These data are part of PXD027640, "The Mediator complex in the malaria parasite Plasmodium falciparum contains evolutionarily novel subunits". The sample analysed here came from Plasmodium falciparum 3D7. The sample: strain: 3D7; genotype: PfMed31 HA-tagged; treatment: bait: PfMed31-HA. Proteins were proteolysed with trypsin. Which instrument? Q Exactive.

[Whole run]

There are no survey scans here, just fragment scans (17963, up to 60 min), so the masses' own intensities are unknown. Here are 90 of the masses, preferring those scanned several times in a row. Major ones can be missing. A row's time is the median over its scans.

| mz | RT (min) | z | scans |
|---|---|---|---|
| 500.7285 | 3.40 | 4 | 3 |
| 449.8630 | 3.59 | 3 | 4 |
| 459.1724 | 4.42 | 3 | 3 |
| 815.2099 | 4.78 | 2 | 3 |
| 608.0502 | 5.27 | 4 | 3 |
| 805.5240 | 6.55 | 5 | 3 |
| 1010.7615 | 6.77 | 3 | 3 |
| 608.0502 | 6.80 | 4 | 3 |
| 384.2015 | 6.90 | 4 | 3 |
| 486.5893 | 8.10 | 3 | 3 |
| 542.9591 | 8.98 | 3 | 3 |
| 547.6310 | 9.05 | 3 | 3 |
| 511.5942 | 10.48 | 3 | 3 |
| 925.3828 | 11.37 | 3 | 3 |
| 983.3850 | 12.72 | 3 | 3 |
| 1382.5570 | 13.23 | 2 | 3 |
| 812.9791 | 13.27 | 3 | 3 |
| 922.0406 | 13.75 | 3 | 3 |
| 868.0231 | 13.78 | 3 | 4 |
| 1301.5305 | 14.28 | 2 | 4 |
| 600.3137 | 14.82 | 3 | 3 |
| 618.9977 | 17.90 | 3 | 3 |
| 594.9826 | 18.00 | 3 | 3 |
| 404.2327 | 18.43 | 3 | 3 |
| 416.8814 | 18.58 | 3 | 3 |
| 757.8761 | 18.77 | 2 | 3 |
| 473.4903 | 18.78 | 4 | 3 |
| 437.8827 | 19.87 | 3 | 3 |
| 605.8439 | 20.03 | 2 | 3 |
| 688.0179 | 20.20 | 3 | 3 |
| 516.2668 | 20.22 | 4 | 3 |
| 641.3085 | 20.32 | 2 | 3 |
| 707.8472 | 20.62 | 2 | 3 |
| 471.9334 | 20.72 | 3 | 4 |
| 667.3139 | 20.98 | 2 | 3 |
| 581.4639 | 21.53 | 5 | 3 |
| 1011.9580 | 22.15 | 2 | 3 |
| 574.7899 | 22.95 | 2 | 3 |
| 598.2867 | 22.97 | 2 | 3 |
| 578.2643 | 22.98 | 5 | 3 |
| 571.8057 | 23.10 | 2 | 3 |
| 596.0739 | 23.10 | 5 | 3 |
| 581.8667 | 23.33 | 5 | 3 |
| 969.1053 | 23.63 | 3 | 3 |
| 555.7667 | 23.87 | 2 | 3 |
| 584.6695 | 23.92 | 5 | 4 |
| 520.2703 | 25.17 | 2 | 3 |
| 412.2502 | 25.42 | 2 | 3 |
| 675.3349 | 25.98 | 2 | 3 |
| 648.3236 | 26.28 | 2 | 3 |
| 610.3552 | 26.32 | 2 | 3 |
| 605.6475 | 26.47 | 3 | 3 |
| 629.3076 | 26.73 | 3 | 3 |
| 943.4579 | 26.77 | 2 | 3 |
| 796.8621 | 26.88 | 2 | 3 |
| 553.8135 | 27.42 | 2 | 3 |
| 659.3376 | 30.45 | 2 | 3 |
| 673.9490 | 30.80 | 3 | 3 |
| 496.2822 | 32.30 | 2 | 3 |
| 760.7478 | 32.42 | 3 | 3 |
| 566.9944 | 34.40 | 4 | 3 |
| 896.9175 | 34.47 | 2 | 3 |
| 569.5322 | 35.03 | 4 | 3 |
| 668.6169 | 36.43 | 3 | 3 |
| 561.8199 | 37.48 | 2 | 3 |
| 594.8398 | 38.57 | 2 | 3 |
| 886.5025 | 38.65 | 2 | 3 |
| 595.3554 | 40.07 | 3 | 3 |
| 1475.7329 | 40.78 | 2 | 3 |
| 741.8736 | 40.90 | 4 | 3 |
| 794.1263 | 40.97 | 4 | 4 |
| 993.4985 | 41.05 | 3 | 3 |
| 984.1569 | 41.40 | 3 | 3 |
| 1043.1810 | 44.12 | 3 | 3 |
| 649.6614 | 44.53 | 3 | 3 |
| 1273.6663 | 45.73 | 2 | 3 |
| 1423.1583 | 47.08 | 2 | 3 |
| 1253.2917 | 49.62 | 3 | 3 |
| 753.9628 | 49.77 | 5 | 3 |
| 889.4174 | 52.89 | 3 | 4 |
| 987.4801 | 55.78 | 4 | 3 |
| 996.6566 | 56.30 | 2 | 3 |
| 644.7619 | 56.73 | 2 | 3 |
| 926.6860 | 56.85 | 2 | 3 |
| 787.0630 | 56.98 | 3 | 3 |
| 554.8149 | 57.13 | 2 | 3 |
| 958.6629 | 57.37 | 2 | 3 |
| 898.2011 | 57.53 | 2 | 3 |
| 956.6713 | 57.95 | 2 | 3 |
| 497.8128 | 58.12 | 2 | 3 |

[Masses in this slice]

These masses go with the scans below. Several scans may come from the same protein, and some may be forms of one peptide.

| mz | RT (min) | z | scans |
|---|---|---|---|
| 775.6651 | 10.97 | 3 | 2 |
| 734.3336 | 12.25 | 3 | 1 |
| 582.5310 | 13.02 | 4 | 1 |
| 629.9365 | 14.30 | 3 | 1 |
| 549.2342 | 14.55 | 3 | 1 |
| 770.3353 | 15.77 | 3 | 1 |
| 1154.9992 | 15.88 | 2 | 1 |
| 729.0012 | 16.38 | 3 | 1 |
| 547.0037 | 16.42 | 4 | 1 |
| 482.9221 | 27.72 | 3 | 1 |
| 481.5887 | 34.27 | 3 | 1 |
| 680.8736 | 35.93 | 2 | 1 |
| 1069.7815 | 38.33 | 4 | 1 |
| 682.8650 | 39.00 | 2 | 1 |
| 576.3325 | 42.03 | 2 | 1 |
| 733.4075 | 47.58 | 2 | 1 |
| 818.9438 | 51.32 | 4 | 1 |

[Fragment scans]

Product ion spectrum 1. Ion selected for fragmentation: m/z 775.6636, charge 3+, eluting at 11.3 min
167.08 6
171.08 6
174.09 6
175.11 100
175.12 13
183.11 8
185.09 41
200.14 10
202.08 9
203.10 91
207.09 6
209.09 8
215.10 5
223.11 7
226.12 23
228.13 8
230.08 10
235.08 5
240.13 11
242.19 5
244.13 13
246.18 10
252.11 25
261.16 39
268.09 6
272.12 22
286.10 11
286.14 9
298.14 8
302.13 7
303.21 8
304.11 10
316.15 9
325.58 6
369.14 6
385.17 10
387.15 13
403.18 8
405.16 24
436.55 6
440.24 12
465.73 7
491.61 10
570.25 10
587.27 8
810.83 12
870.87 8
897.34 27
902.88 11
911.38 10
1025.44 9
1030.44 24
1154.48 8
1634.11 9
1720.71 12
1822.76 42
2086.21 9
Best hit: TTSDVTTTNSYEKDENMM(ox)NK
Estimated probability: 0.45
Competing matches: TTSDVTTTNSYEKDENM(ox)MNK, probability 0.40
Too few site-determining ions to place the modification firmly.
Protein: Chromodomain-helicase-DNA-binding protein 1 homolog, putative (PF3D7_1023900, Q8IJG6)
Fragment matches, taking the likeliest candidate: 261.16 is y2, 897.34 is y7, 1025.44 is y8, 1154.48 is y9, 1720.71 is y14, 911.38 is y15 2+, 203.10 is b2, 405.16 is b4, 244.13 is y2-NH3, 185.09 is b2-H2O, 272.12 is b3-H2O, 387.15 is b4-H2O, 587.27 is b6-H2O, 175.11 is a2, 174.09 is int. NS-CO, 202.08 is int. NS, 215.10 is int. DV, 286.10 is int. TSD-H2O, 298.14 is int. DVT-H2O, 302.13 is int. SDV, 304.11 is int. TSD, 316.15 is int. DVT, 403.18 is int. TSDV

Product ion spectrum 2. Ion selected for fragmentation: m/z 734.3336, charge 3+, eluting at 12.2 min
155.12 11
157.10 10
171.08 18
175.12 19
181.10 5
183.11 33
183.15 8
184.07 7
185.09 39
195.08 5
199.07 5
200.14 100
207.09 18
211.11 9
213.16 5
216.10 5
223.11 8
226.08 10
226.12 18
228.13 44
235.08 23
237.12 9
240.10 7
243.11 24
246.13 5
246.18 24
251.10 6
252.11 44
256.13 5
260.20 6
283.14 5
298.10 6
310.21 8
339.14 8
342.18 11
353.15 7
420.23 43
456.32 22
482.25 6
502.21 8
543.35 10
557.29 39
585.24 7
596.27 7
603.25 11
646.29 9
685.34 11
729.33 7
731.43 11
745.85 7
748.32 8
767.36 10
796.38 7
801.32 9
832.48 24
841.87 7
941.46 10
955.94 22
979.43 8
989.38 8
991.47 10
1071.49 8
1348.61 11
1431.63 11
Best hit: NLNINHM(ox)DYEQQQHC(cam)IK
Estimated probability: 0.99
Competing matches: -
Protein: Chromodomain-helicase-DNA-binding protein 1 homolog, putative (PF3D7_1023900, Q8IJG6)
Fragment matches: 260.20 is y2, 420.23 is y3, 557.29 is y4, 685.34 is y5, 941.46 is y7, 1348.61 is y10, 748.32 is y11 2+, 228.13 is b2, 342.18 is b3, 796.38 is y6-NH3, 1431.63 is y11-CH4SO, 211.11 is b2-NH3, 200.14 is a2

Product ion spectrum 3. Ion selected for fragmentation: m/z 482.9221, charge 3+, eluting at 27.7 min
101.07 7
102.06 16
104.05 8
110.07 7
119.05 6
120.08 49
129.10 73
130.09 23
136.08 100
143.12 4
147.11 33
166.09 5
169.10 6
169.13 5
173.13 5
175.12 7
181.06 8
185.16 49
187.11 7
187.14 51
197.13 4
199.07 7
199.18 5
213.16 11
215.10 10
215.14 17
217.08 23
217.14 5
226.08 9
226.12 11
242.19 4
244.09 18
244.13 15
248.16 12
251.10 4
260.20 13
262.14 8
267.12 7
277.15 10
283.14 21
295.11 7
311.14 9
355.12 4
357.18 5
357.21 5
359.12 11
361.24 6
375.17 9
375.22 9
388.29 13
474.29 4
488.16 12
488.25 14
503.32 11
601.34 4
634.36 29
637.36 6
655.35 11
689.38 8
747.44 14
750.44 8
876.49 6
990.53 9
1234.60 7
Best hit: IVDENEIMDKIK
Estimated probability: 0.99
Competing matches: -
Protein: Chromodomain-helicase-DNA-binding protein 1 homolog, putative (PF3D7_1023900, Q8IJG6)
Fragment matches: 147.11 is y1, 260.20 is y2, 388.29 is y3, 503.32 is y4, 634.36 is y5, 747.44 is y6, 876.49 is y7, 990.53 is y8, 1234.60 is y10, 213.16 is b2, 129.10 is y1-H2O, 130.09 is y1-NH3, 242.19 is y2-H2O, 185.16 is a2, 357.18 is int. NEI, 357.21 is int. DKI, 359.12 is int. DEN, 375.17 is int. MDK, 488.16 is int. DENE, 488.25 is int. IMDK, 102.06 is imm E, 104.05 is imm M

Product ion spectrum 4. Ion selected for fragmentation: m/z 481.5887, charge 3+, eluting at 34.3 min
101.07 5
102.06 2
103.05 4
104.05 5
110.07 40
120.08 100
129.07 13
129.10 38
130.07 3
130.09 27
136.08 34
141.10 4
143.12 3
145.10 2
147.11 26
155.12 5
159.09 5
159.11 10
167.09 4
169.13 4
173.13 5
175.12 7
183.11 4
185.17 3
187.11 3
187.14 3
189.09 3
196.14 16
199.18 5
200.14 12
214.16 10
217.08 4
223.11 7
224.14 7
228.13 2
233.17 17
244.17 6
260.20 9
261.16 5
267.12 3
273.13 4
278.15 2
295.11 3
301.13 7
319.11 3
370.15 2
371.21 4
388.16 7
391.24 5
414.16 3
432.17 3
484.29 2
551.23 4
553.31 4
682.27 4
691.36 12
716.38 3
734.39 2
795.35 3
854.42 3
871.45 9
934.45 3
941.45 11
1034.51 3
Best hit: QIFLSYHYMLK
Estimated probability: 0.99
Competing matches: -
Protein: tRNA (guanine(9)-N(1))-methyltransferase (PF3D7_1119100, Q8IIH6)
Fragment matches: 147.11 is y1, 260.20 is y2, 391.24 is y3, 691.36 is y5, 854.42 is y6, 941.45 is y7, 129.10 is y1-H2O, 130.09 is y1-NH3, 224.14 is b2-H2O, 371.21 is b3-H2O, 484.29 is b4-H2O, 734.39 is b6-H2O, 871.45 is b7-H2O, 1034.51 is b8-H2O, 101.07 is a1, 214.16 is a2, 233.17 is int. IF-CO, 261.16 is int. IF, 267.12 is int. YM-CO, 273.13 is int. YH-CO, 295.11 is int. YM, 301.13 is int. YH, 370.15 is int. SYH-H2O, 388.16 is int. SYH, 432.17 is int. HYM, 551.23 is int. SYHY, 104.05 is imm M, 110.07 is imm H, 120.08 is imm F, 136.08 is imm Y

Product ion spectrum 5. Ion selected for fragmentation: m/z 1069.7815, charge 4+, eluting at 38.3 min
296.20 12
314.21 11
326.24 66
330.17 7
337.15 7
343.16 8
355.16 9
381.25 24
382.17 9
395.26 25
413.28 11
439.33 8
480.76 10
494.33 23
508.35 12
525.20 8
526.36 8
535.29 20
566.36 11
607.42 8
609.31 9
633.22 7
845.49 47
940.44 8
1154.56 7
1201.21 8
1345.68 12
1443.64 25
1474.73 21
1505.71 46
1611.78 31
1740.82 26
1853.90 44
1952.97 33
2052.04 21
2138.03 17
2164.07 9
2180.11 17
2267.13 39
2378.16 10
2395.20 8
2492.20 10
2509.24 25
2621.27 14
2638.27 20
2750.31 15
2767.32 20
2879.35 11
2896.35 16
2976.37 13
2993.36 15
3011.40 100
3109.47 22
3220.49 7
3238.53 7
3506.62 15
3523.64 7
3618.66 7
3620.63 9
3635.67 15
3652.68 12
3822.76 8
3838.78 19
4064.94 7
Best hit: VILLSVENGNQVNEEENQSQVVLEHEQQEDVLSSGR(me)GR
Estimated probability: 0.65
Competing matches: VILLSVENGNQVNEEENQSQVVLEHEQQED(me)VLSSGRGR, probability 0.10; VILLSVENGNQVNEEENQSQVVLEHEQQEDVLSSGRGR(me), probability 0.05; something unlisted, probability 0.20
Too few site-determining ions to place the modification firmly.
Protein: Chromodomain-helicase-DNA-binding protein 1 homolog, putative (PF3D7_1023900, Q8IJG6), if the peptide is right
Fragment matches, taking the likeliest candidate: 845.49 is y8, 480.76 is y9 2+, 609.31 is y11 2+, 1345.68 is y12, 1474.73 is y13, 1611.78 is y14, 1740.82 is y15, 1853.90 is y16, 1952.97 is y17, 2052.04 is y18, 2180.11 is y19, 2267.13 is y20, 2395.20 is y21, 2509.24 is y22, 2638.27 is y23, 2767.32 is y24, 2896.35 is y25, 1505.71 is y26 2+, 3109.47 is y27, 326.24 is b3, 439.33 is b4, 526.36 is b5, 2378.16 is y21-NH3, 2492.20 is y22-NH3, 2621.27 is y23-NH3, 2750.31 is y24-NH3, 2879.35 is y25-NH3, 2993.36 is y26-NH3, 3220.49 is y28-NH3, 508.35 is b5-H2O, 607.42 is b6-H2O, 296.20 is int. LLS-H2O, 314.21 is int. LLS, 343.16 is int. VEN, 413.28 is int. LLSV

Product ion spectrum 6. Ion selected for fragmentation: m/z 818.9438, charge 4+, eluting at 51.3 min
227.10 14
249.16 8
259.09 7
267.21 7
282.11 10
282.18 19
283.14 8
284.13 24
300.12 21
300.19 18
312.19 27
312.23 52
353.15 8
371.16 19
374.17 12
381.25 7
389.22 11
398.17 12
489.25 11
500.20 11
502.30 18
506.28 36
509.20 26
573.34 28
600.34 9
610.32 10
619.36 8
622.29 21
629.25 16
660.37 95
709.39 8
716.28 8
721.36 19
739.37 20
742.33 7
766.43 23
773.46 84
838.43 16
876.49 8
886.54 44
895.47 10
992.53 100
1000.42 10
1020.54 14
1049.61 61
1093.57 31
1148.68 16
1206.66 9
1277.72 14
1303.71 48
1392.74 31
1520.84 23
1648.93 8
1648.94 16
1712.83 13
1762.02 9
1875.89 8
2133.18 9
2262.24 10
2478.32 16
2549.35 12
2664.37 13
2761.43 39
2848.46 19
Best hit: IVVLSPDASEELEEIKKDEVYIISALVDR
Estimated probability: 0.99
Competing matches: -
Protein: tRNA (guanine(9)-N(1))-methyltransferase (PF3D7_1119100, Q8IIH6)
Fragment matches: 389.22 is y3, 502.30 is y4, 573.34 is y5, 660.37 is y6, 773.46 is y7, 886.54 is y8, 1049.61 is y9, 1148.68 is y10, 1277.72 is y11, 1392.74 is y12, 1520.84 is y13, 1648.93 is y14, 1762.02 is y15, 2133.18 is y18, 2262.24 is y19, 2478.32 is y21, 2549.35 is y22, 2664.37 is y23, 2761.43 is y24, 2848.46 is y25, 312.23 is b3, 259.09 is int. EE, 282.11 is int. SPD-H2O, 282.18 is int. VLS-H2O, 284.13 is int. PDA, 300.12 is int. SPD, 300.19 is int. VLS, 371.16 is int. SPDA, 500.20 is int. PDASE, 629.25 is int. PDASEE

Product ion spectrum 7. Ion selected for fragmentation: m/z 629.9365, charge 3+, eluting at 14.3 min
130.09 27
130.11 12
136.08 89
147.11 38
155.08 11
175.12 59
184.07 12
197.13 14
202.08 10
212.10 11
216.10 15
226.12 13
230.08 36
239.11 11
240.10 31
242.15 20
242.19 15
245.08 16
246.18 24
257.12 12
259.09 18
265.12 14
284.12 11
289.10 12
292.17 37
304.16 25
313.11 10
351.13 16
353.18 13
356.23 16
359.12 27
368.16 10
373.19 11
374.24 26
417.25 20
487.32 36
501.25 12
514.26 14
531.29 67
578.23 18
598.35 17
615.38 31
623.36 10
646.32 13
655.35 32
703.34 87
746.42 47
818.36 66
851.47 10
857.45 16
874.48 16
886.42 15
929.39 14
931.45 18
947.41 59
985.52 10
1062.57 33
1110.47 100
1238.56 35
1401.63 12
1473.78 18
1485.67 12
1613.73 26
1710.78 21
Best hit: GANDEYKYEDGDNLER
Estimated probability: 0.99
Competing matches: -
Protein: Chromodomain-helicase-DNA-binding protein 1 homolog, putative (PF3D7_1023900, Q8IJG6)
Fragment matches: 175.12 is y1, 304.16 is y2, 417.25 is y3, 531.29 is y4, 646.32 is y5, 703.34 is y6, 818.36 is y7, 947.41 is y8, 1110.47 is y9, 1238.56 is y10, 1401.63 is y11, 514.26 is y4-NH3, 929.39 is y8-H2O, 202.08 is int. ND-CO, 230.08 is int. ND, 245.08 is int. DE, 292.17 is int. YK, 359.12 is int. NDE, 136.08 is imm Y

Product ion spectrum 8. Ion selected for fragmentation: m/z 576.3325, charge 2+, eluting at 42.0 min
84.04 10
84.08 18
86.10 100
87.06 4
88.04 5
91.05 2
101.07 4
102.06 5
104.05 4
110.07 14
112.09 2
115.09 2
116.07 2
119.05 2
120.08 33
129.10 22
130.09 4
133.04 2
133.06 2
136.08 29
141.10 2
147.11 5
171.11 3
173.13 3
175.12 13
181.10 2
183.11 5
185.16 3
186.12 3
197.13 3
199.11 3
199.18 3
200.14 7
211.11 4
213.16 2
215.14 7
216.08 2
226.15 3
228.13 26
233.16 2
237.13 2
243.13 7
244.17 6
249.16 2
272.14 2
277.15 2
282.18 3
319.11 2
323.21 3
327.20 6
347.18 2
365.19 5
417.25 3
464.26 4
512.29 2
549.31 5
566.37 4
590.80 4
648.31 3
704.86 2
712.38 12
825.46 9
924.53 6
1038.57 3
Best hit: INVLYFINR
Estimated probability: 0.99
Competing matches: -
Protein: Rhoptry protein RHOP148 (PF3D7_1366400, A0A5K1K9G4)
Fragment matches: 175.12 is y1, 549.31 is y4, 712.38 is y5, 825.46 is y6, 924.53 is y7, 1038.57 is y8, 228.13 is b2, 327.20 is b3, 272.14 is y2-NH3, 211.11 is b2-NH3, 200.14 is a2, 185.16 is int. VL-CO, 213.16 is int. VL, 249.16 is int. LY-CO, 277.15 is int. LY, 86.10 is imm L/I, 87.06 is imm N, 112.09 is imm R-NH3, 120.08 is imm F, 136.08 is imm Y

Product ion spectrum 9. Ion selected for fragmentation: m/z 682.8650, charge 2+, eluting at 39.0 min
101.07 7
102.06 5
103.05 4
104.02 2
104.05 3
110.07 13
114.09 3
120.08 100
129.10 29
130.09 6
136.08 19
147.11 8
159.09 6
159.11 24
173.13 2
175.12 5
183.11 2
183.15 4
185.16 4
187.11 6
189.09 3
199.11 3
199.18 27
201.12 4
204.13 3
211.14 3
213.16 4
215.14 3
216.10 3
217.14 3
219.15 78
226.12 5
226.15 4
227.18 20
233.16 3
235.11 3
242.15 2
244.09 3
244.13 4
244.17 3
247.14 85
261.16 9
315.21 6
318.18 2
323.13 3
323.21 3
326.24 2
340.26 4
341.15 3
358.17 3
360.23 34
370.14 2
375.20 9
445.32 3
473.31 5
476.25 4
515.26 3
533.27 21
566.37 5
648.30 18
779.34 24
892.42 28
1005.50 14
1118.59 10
Best hit: FVIIIMDGTNNK
Estimated probability: 0.99
Competing matches: -
Protein: Chromodomain-helicase-DNA-binding protein 1 homolog, putative (PF3D7_1023900, Q8IJG6)
Fragment matches: 147.11 is y1, 261.16 is y2, 375.20 is y3, 476.25 is y4, 533.27 is y5, 648.30 is y6, 779.34 is y7, 892.42 is y8, 1005.50 is y9, 1118.59 is y10, 247.14 is b2, 360.23 is b3, 473.31 is b4, 129.10 is y1-H2O, 130.09 is y1-NH3, 244.13 is y2-NH3, 358.17 is y3-NH3, 515.26 is y5-H2O, 219.15 is a2, 445.32 is a4, 185.16 is int. VI-CO, 199.18 is int. II-CO, 213.16 is int. VI, 216.10 is int. TN, 227.18 is int. II, 326.24 is int. VII, 340.26 is int. III, 104.05 is imm M, 120.08 is imm F

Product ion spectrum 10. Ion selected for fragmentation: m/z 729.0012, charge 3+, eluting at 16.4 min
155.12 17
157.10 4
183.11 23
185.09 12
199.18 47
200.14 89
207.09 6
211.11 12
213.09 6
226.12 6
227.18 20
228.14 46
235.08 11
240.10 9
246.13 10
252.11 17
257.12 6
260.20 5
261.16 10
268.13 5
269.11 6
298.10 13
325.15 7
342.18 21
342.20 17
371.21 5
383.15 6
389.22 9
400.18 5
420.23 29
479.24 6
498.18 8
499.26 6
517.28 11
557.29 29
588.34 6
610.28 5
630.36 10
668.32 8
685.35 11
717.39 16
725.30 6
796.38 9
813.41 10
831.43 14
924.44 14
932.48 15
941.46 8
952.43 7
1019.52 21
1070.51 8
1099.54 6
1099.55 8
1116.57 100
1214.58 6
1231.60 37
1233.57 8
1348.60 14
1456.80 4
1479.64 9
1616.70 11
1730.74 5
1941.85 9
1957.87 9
Against scan 2, this peptide measures about 16.00 Da lighter. Recurring here: scan 2's b2, b3, y2, y3, y4, y5, y7 and y10.
Best hit: NLNINHMDYEQQQHC(cam)IK
Estimated probability: 0.99
Competing matches: -
Protein: Chromodomain-helicase-DNA-binding protein 1 homolog, putative (PF3D7_1023900, Q8IJG6)
Fragment matches: 260.20 is y2, 420.23 is y3, 557.29 is y4, 685.35 is y5, 813.41 is y6, 941.46 is y7, 1070.51 is y8, 1233.57 is y9, 1348.60 is y10, 1479.64 is y11, 1616.70 is y12, 1730.74 is y13, 1957.87 is y15, 228.14 is b2, 342.18 is b3, 952.43 is b8, 668.32 is y5-NH3, 796.38 is y6-NH3, 924.44 is y7-NH3, 211.11 is b2-NH3, 325.15 is b3-NH3, 200.14 is a2, 383.15 is int. NHM, 479.24 is int. NINH, 498.18 is int. NHMD

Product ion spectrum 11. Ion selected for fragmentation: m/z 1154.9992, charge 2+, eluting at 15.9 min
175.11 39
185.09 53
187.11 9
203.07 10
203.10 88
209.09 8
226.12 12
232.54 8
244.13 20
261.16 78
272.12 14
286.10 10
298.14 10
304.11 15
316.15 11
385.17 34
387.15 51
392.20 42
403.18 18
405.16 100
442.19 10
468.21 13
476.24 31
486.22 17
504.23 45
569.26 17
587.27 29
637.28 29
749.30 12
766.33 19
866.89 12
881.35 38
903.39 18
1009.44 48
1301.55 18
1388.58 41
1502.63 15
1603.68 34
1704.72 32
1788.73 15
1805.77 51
Best hit: TTSDVTTTNSYEKDENMMNK
Estimated probability: 0.99
Competing matches: -
Protein: Chromodomain-helicase-DNA-binding protein 1 homolog, putative (PF3D7_1023900, Q8IJG6)
Fragment matches: 261.16 is y2, 392.20 is y3, 637.28 is y5, 766.33 is y6, 881.35 is y7, 1009.44 is y8, 1301.55 is y10, 1388.58 is y11, 1502.63 is y12, 1603.68 is y13, 1704.72 is y14, 1805.77 is y15, 903.39 is y15 2+, 203.10 is b2, 405.16 is b4, 504.23 is b5, 244.13 is y2-NH3, 749.30 is y6-NH3, 1788.73 is y15-NH3, 185.09 is b2-H2O, 272.12 is b3-H2O, 387.15 is b4-H2O, 486.22 is b5-H2O, 587.27 is b6-H2O, 175.11 is a2, 476.24 is a5, 203.07 is int. SD, 286.10 is int. TSD-H2O, 298.14 is int. DVT-H2O, 304.11 is int. TSD, 316.15 is int. DVT, 403.18 is int. TSDV

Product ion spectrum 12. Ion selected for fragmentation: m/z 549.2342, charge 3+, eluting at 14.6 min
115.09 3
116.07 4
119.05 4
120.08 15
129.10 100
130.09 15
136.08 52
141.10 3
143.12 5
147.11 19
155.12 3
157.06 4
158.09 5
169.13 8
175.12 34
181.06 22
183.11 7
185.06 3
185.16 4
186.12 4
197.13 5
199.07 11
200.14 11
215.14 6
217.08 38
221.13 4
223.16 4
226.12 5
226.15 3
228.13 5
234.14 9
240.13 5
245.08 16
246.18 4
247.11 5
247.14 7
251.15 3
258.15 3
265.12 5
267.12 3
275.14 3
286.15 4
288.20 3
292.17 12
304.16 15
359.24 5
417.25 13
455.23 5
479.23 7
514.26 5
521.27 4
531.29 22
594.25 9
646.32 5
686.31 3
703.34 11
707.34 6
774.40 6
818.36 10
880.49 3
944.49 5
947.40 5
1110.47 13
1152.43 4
Against scan 7, this peptide measures about 242.11 Da lighter. Recurring here: that scan's y2, y3, y4, y5, y6, y7, y8 and y9.
Best hit: DEYKYEDGDNLER
Estimated probability: 0.99
Competing matches: -
Protein: Chromodomain-helicase-DNA-binding protein 1 homolog, putative (PF3D7_1023900, Q8IJG6)
Fragment matches: 175.12 is y1, 304.16 is y2, 417.25 is y3, 531.29 is y4, 646.32 is y5, 703.34 is y6, 818.36 is y7, 947.40 is y8, 1110.47 is y9, 245.08 is b2, 158.09 is y1-NH3, 286.15 is y2-H2O, 514.26 is y4-NH3, 686.31 is y6-NH3, 217.08 is a2, 455.23 is int. YKY, 136.08 is imm Y

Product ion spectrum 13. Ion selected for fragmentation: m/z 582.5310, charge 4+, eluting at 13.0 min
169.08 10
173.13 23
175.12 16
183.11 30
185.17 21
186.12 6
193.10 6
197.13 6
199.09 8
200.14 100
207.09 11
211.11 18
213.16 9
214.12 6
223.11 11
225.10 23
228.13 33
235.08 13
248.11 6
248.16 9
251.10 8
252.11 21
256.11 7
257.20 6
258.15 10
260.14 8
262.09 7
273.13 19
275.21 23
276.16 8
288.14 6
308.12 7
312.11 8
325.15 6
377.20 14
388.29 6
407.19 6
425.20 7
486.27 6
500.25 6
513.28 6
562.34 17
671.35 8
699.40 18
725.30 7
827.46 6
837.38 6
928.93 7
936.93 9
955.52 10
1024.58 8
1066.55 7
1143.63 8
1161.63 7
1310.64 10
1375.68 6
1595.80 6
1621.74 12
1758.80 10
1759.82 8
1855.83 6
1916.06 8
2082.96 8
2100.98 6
Against scan 10, this peptide measures about 142.11 Da heavier. Shared peaks include that scan's b2. Moved by the same mass: that scan's y3 to 562.34 (y4 here), y4 to 699.40 (y5 here), y5 to 827.46 (y6 here), y6 to 955.52 (y7 here), y9 to 1375.68 (y10 here).
Best hit: NLNINHMDYEQQQHC(pam)IKK
Estimated probability: 0.90
Competing matches: -
Protein: Chromodomain-helicase-DNA-binding protein 1 homolog, putative (PF3D7_1023900, Q8IJG6)
Fragment matches: 275.21 is y2, 388.29 is y3, 562.34 is y4, 699.40 is y5, 827.46 is y6, 955.52 is y7, 1375.68 is y10, 1621.74 is y12, 1758.80 is y13, 936.93 is y14 2+, 228.13 is b2, 257.20 is y2-H2O, 1066.55 is y8-NH3, 1855.83 is y14-NH3, 2082.96 is y16-NH3, 211.11 is b2-NH3, 325.15 is b3-NH3, 200.14 is a2, 425.20 is int. HC(pam)I

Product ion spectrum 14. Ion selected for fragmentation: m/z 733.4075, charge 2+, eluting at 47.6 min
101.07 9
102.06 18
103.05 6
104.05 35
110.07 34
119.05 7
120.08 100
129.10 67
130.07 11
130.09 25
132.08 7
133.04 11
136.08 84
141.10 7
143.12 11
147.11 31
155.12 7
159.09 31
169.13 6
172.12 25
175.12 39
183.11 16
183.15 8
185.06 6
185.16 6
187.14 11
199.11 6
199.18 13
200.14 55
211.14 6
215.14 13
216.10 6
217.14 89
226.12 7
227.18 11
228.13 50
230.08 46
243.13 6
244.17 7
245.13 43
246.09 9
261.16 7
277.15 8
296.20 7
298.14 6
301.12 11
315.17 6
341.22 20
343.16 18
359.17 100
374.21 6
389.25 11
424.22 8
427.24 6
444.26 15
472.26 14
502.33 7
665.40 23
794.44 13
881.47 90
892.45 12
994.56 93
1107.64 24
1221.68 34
Best hit: MLNILSEYLTLR
Estimated probability: 0.99
Competing matches: -
Protein: Chromodomain-helicase-DNA-binding protein 1 homolog, putative (PF3D7_1023900, Q8IJG6)
Fragment matches: 175.12 is y1, 389.25 is y3, 502.33 is y4, 665.40 is y5, 794.44 is y6, 881.47 is y7, 994.56 is y8, 1107.64 is y9, 1221.68 is y10, 245.13 is b2, 359.17 is b3, 472.26 is b4, 217.14 is a2, 444.26 is a4, 187.14 is int. LT-CO, 199.18 is int. IL-CO, 200.14 is int. LN-CO, 215.14 is int. LT, 227.18 is int. IL, 228.13 is int. LN, 277.15 is int. YL, 341.22 is int. LNI, 102.06 is imm E, 104.05 is imm M, 136.08 is imm Y

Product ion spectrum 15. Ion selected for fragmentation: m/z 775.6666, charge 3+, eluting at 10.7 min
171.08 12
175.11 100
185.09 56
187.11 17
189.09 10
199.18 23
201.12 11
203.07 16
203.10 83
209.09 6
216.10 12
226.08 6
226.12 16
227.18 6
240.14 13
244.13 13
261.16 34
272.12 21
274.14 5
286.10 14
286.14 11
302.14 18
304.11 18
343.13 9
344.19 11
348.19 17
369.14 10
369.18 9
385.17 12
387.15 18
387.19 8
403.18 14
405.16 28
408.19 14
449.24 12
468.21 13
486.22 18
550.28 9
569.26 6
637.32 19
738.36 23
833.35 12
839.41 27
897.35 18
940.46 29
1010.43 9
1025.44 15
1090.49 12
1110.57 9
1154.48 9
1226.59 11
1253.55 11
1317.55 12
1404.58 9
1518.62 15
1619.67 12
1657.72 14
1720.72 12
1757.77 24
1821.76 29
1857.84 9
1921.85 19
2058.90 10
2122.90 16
Compared with scan 11, the neutral mass is about 15.99 Da heavier. The peaks in common include scan 11's b2, b4 and y2. Moved by the same mass: scan 11's y3 to 408.19, y7 to 897.35, y8 to 1025.44, y10 to 1317.55, y11 to 1404.58.
Best hit: TTSDVTTTNSYEKDENMM(ox)NK
Estimated probability: 0.95
Competing matches: -
Protein: Chromodomain-helicase-DNA-binding protein 1 homolog, putative (PF3D7_1023900, Q8IJG6)
Fragment matches: 261.16 is y2, 408.19 is y3, 897.35 is y7, 1025.44 is y8, 1154.48 is y9, 1317.55 is y10, 1404.58 is y11, 1518.62 is y12, 1619.67 is y13, 1720.72 is y14, 1821.76 is y15, 2122.90 is y18, 203.10 is b2, 405.16 is b4, 244.13 is y2-NH3, 344.19 is y3-CH4SO, 833.35 is y7-CH4SO, 1090.49 is y9-CH4SO, 1253.55 is y10-CH4SO, 1757.77 is y15-CH4SO, 2058.90 is y18-CH4SO, 185.09 is b2-H2O, 272.12 is b3-H2O, 387.15 is b4-H2O, 486.22 is b5-H2O, 175.11 is a2, 171.08 is int. TS-H2O, 189.09 is int. TS, 201.12 is int. VT, 203.07 is int. SD, 216.10 is int. TN, 286.10 is int. TSD-H2O, 302.14 is int. SDV, 304.11 is int. TSD, 403.18 is int. TSDV

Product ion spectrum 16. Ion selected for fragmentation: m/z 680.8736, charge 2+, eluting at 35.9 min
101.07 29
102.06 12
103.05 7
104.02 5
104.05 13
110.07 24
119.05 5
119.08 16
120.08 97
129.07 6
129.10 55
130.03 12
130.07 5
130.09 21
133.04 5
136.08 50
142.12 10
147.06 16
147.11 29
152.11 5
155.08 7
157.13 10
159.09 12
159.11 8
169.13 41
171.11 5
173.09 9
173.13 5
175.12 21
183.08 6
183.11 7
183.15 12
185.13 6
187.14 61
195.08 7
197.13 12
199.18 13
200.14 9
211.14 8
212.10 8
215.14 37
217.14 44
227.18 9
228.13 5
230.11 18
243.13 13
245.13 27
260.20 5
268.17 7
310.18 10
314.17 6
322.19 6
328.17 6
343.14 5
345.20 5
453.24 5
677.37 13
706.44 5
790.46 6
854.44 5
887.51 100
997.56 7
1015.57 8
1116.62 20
Best hit: IMTQPINQIFR
Estimated probability: 0.99
Competing matches: -
Protein: Small nuclear ribonucleoprotein E (PF3D7_1350200, Q8IDJ7)
Fragment matches: 175.12 is y1, 322.19 is y2, 677.37 is y5, 790.46 is y6, 887.51 is y7, 1015.57 is y8, 1116.62 is y9, 245.13 is b2, 328.17 is b3-H2O, 217.14 is a2, 453.24 is int. QPIN, 101.07 is imm Q, 104.05 is imm M, 120.08 is imm F

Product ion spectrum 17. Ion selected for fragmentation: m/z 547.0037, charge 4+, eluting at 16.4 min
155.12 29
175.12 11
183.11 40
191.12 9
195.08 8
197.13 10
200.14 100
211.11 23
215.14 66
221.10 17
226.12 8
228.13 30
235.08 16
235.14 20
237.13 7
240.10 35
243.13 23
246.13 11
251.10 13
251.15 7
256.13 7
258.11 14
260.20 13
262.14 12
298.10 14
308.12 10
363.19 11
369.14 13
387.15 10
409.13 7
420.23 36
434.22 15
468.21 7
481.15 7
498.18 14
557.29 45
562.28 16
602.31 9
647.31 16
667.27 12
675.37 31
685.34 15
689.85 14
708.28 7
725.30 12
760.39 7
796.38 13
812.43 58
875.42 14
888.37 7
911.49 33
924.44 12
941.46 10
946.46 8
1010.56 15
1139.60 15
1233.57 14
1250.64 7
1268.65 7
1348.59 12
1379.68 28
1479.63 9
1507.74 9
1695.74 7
The same neutral mass as scan 10, at another charge and at about the same time. Recurring here: scan 10's y2, y3, y4, y5, y7, y9, y10 and y11.
Best hit: NLNINHMDYEQQQHC(cam)IK
Estimated probability: 0.99
Competing matches: -
Protein: Chromodomain-helicase-DNA-binding protein 1 homolog, putative (PF3D7_1023900, Q8IJG6)
Fragment matches: 260.20 is y2, 420.23 is y3, 557.29 is y4, 685.34 is y5, 941.46 is y7, 1233.57 is y9, 1348.59 is y10, 1479.63 is y11, 228.13 is b2, 796.38 is y6-NH3, 924.44 is y7-NH3, 211.11 is b2-NH3, 468.21 is b8-NH3 2+, 200.14 is a2, 498.18 is int. NHMD
Another precursor seems to contribute: LEQEEVVHLQATDK [z=3] - 243.13 is b2, 262.14 is y2, 363.19 is y3, 434.22 is y4, 562.28 is y5, 675.37 is y6, 812.43 is y7, 911.49 is y8, 1010.56 is y9, 1139.60 is y10, 1268.65 is y11

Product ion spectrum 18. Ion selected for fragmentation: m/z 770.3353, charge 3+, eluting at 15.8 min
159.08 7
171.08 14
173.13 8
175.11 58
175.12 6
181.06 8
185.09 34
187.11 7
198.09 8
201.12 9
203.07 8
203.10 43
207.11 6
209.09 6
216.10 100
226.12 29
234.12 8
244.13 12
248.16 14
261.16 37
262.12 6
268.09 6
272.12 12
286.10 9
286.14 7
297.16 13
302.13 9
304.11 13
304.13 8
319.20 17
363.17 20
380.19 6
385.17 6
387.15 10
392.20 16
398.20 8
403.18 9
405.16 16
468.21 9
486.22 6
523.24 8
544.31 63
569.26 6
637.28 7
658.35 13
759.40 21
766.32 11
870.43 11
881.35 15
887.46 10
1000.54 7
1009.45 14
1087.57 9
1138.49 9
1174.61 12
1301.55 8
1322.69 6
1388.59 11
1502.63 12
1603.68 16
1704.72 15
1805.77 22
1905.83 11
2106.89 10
The same neutral mass as scan 11, at another charge and at about the same time. Shared peaks include that scan's y7, y8, y10, y11, y12, y13, y14 and y15.
Best hit: TTSDVTTTNSYEKDENMMNK
Estimated probability: 0.99
Competing matches: -
Protein: Chromodomain-helicase-DNA-binding protein 1 homolog, putative (PF3D7_1023900, Q8IJG6)
Fragment matches: 261.16 is y2, 392.20 is y3, 523.24 is y4, 262.12 is y4 2+, 637.28 is y5, 766.32 is y6, 881.35 is y7, 1009.45 is y8, 1138.49 is y9, 1301.55 is y10, 1388.59 is y11, 1502.63 is y12, 1603.68 is y13, 1704.72 is y14, 1805.77 is y15, 2106.89 is y18, 203.10 is b2, 405.16 is b4, 244.13 is y2-NH3, 185.09 is b2-H2O, 272.12 is b3-H2O, 387.15 is b4-H2O, 486.22 is b5-H2O, 175.11 is a2, 173.13 is int. VT-CO, 198.09 is int. TN-H2O, 201.12 is int. VT, 203.07 is int. SD, 216.10 is int. TN, 286.10 is int. TSD-H2O, 302.13 is int. SDV, 304.11 is int. TSD, 403.18 is int. TSDV

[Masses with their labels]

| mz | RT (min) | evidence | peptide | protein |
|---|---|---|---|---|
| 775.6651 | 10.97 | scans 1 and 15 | TTSDVTTTNSYEKDENMM(ox)NK | Chromodomain-helicase-DNA-binding protein 1 homolog, putative (Q8IJG6) |
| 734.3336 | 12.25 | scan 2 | NLNINHM(ox)DYEQQQHC(cam)IK | Chromodomain-helicase-DNA-binding protein 1 homolog, putative (Q8IJG6) |
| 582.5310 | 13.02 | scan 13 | NLNINHMDYEQQQHC(pam)IKK | Chromodomain-helicase-DNA-binding protein 1 homolog, putative (Q8IJG6) |
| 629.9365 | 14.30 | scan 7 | GANDEYKYEDGDNLER | Chromodomain-helicase-DNA-binding protein 1 homolog, putative (Q8IJG6) |
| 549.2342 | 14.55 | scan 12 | DEYKYEDGDNLER | Chromodomain-helicase-DNA-binding protein 1 homolog, putative (Q8IJG6) |
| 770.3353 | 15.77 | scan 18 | TTSDVTTTNSYEKDENMMNK | Chromodomain-helicase-DNA-binding protein 1 homolog, putative (Q8IJG6) |
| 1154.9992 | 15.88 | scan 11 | TTSDVTTTNSYEKDENMMNK | Chromodomain-helicase-DNA-binding protein 1 homolog, putative (Q8IJG6) |
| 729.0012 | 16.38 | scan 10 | NLNINHMDYEQQQHC(cam)IK | Chromodomain-helicase-DNA-binding protein 1 homolog, putative (Q8IJG6) |
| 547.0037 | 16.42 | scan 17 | NLNINHMDYEQQQHC(cam)IK | Chromodomain-helicase-DNA-binding protein 1 homolog, putative (Q8IJG6) |
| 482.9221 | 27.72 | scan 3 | IVDENEIMDKIK | Chromodomain-helicase-DNA-binding protein 1 homolog, putative (Q8IJG6) |
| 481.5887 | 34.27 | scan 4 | QIFLSYHYMLK | tRNA (guanine(9)-N(1))-methyltransferase (Q8IIH6) |
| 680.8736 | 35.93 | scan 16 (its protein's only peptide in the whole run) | IMTQPINQIFR | Small nuclear ribonucleoprotein E (Q8IDJ7) (rests on one peptide) |
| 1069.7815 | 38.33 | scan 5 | VILLSVENGNQVNEEENQSQVVLEHEQQEDVLSSGR(me)GR (uncertain) | Chromodomain-helicase-DNA-binding protein 1 homolog, putative (Q8IJG6), if the peptide is right |
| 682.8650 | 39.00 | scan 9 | FVIIIMDGTNNK | Chromodomain-helicase-DNA-binding protein 1 homolog, putative (Q8IJG6) |
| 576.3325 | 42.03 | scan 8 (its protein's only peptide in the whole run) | INVLYFINR | Rhoptry protein RHOP148 (A0A5K1K9G4) (rests on one peptide) |
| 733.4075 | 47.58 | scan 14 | MLNILSEYLTLR | Chromodomain-helicase-DNA-binding protein 1 homolog, putative (Q8IJG6) |
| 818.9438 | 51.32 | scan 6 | IVVLSPDASEELEEIKKDEVYIISALVDR | tRNA (guanine(9)-N(1))-methyltransferase (Q8IIH6) |

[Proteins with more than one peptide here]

- Scans 1, 2, 3, 7, 9, 10, 11, 12, 13, 14, 15, 17 and 18: 8 peptides of Chromodomain-helicase-DNA-binding protein 1 homolog, putative (PF3D7_1023900, Q8IJG6). These scans cover residues 1641-1652, 2934-2949, 2979-3008, 3098-3117 and 3169-3180 of its 3328 residues. Scan 5 may belong here too.
- Scans 4 and 6: 2 peptides of tRNA (guanine(9)-N(1))-methyltransferase (PF3D7_1119100, Q8IIH6). These scans cover residues 136-146 and 194-222 of its 324 residues.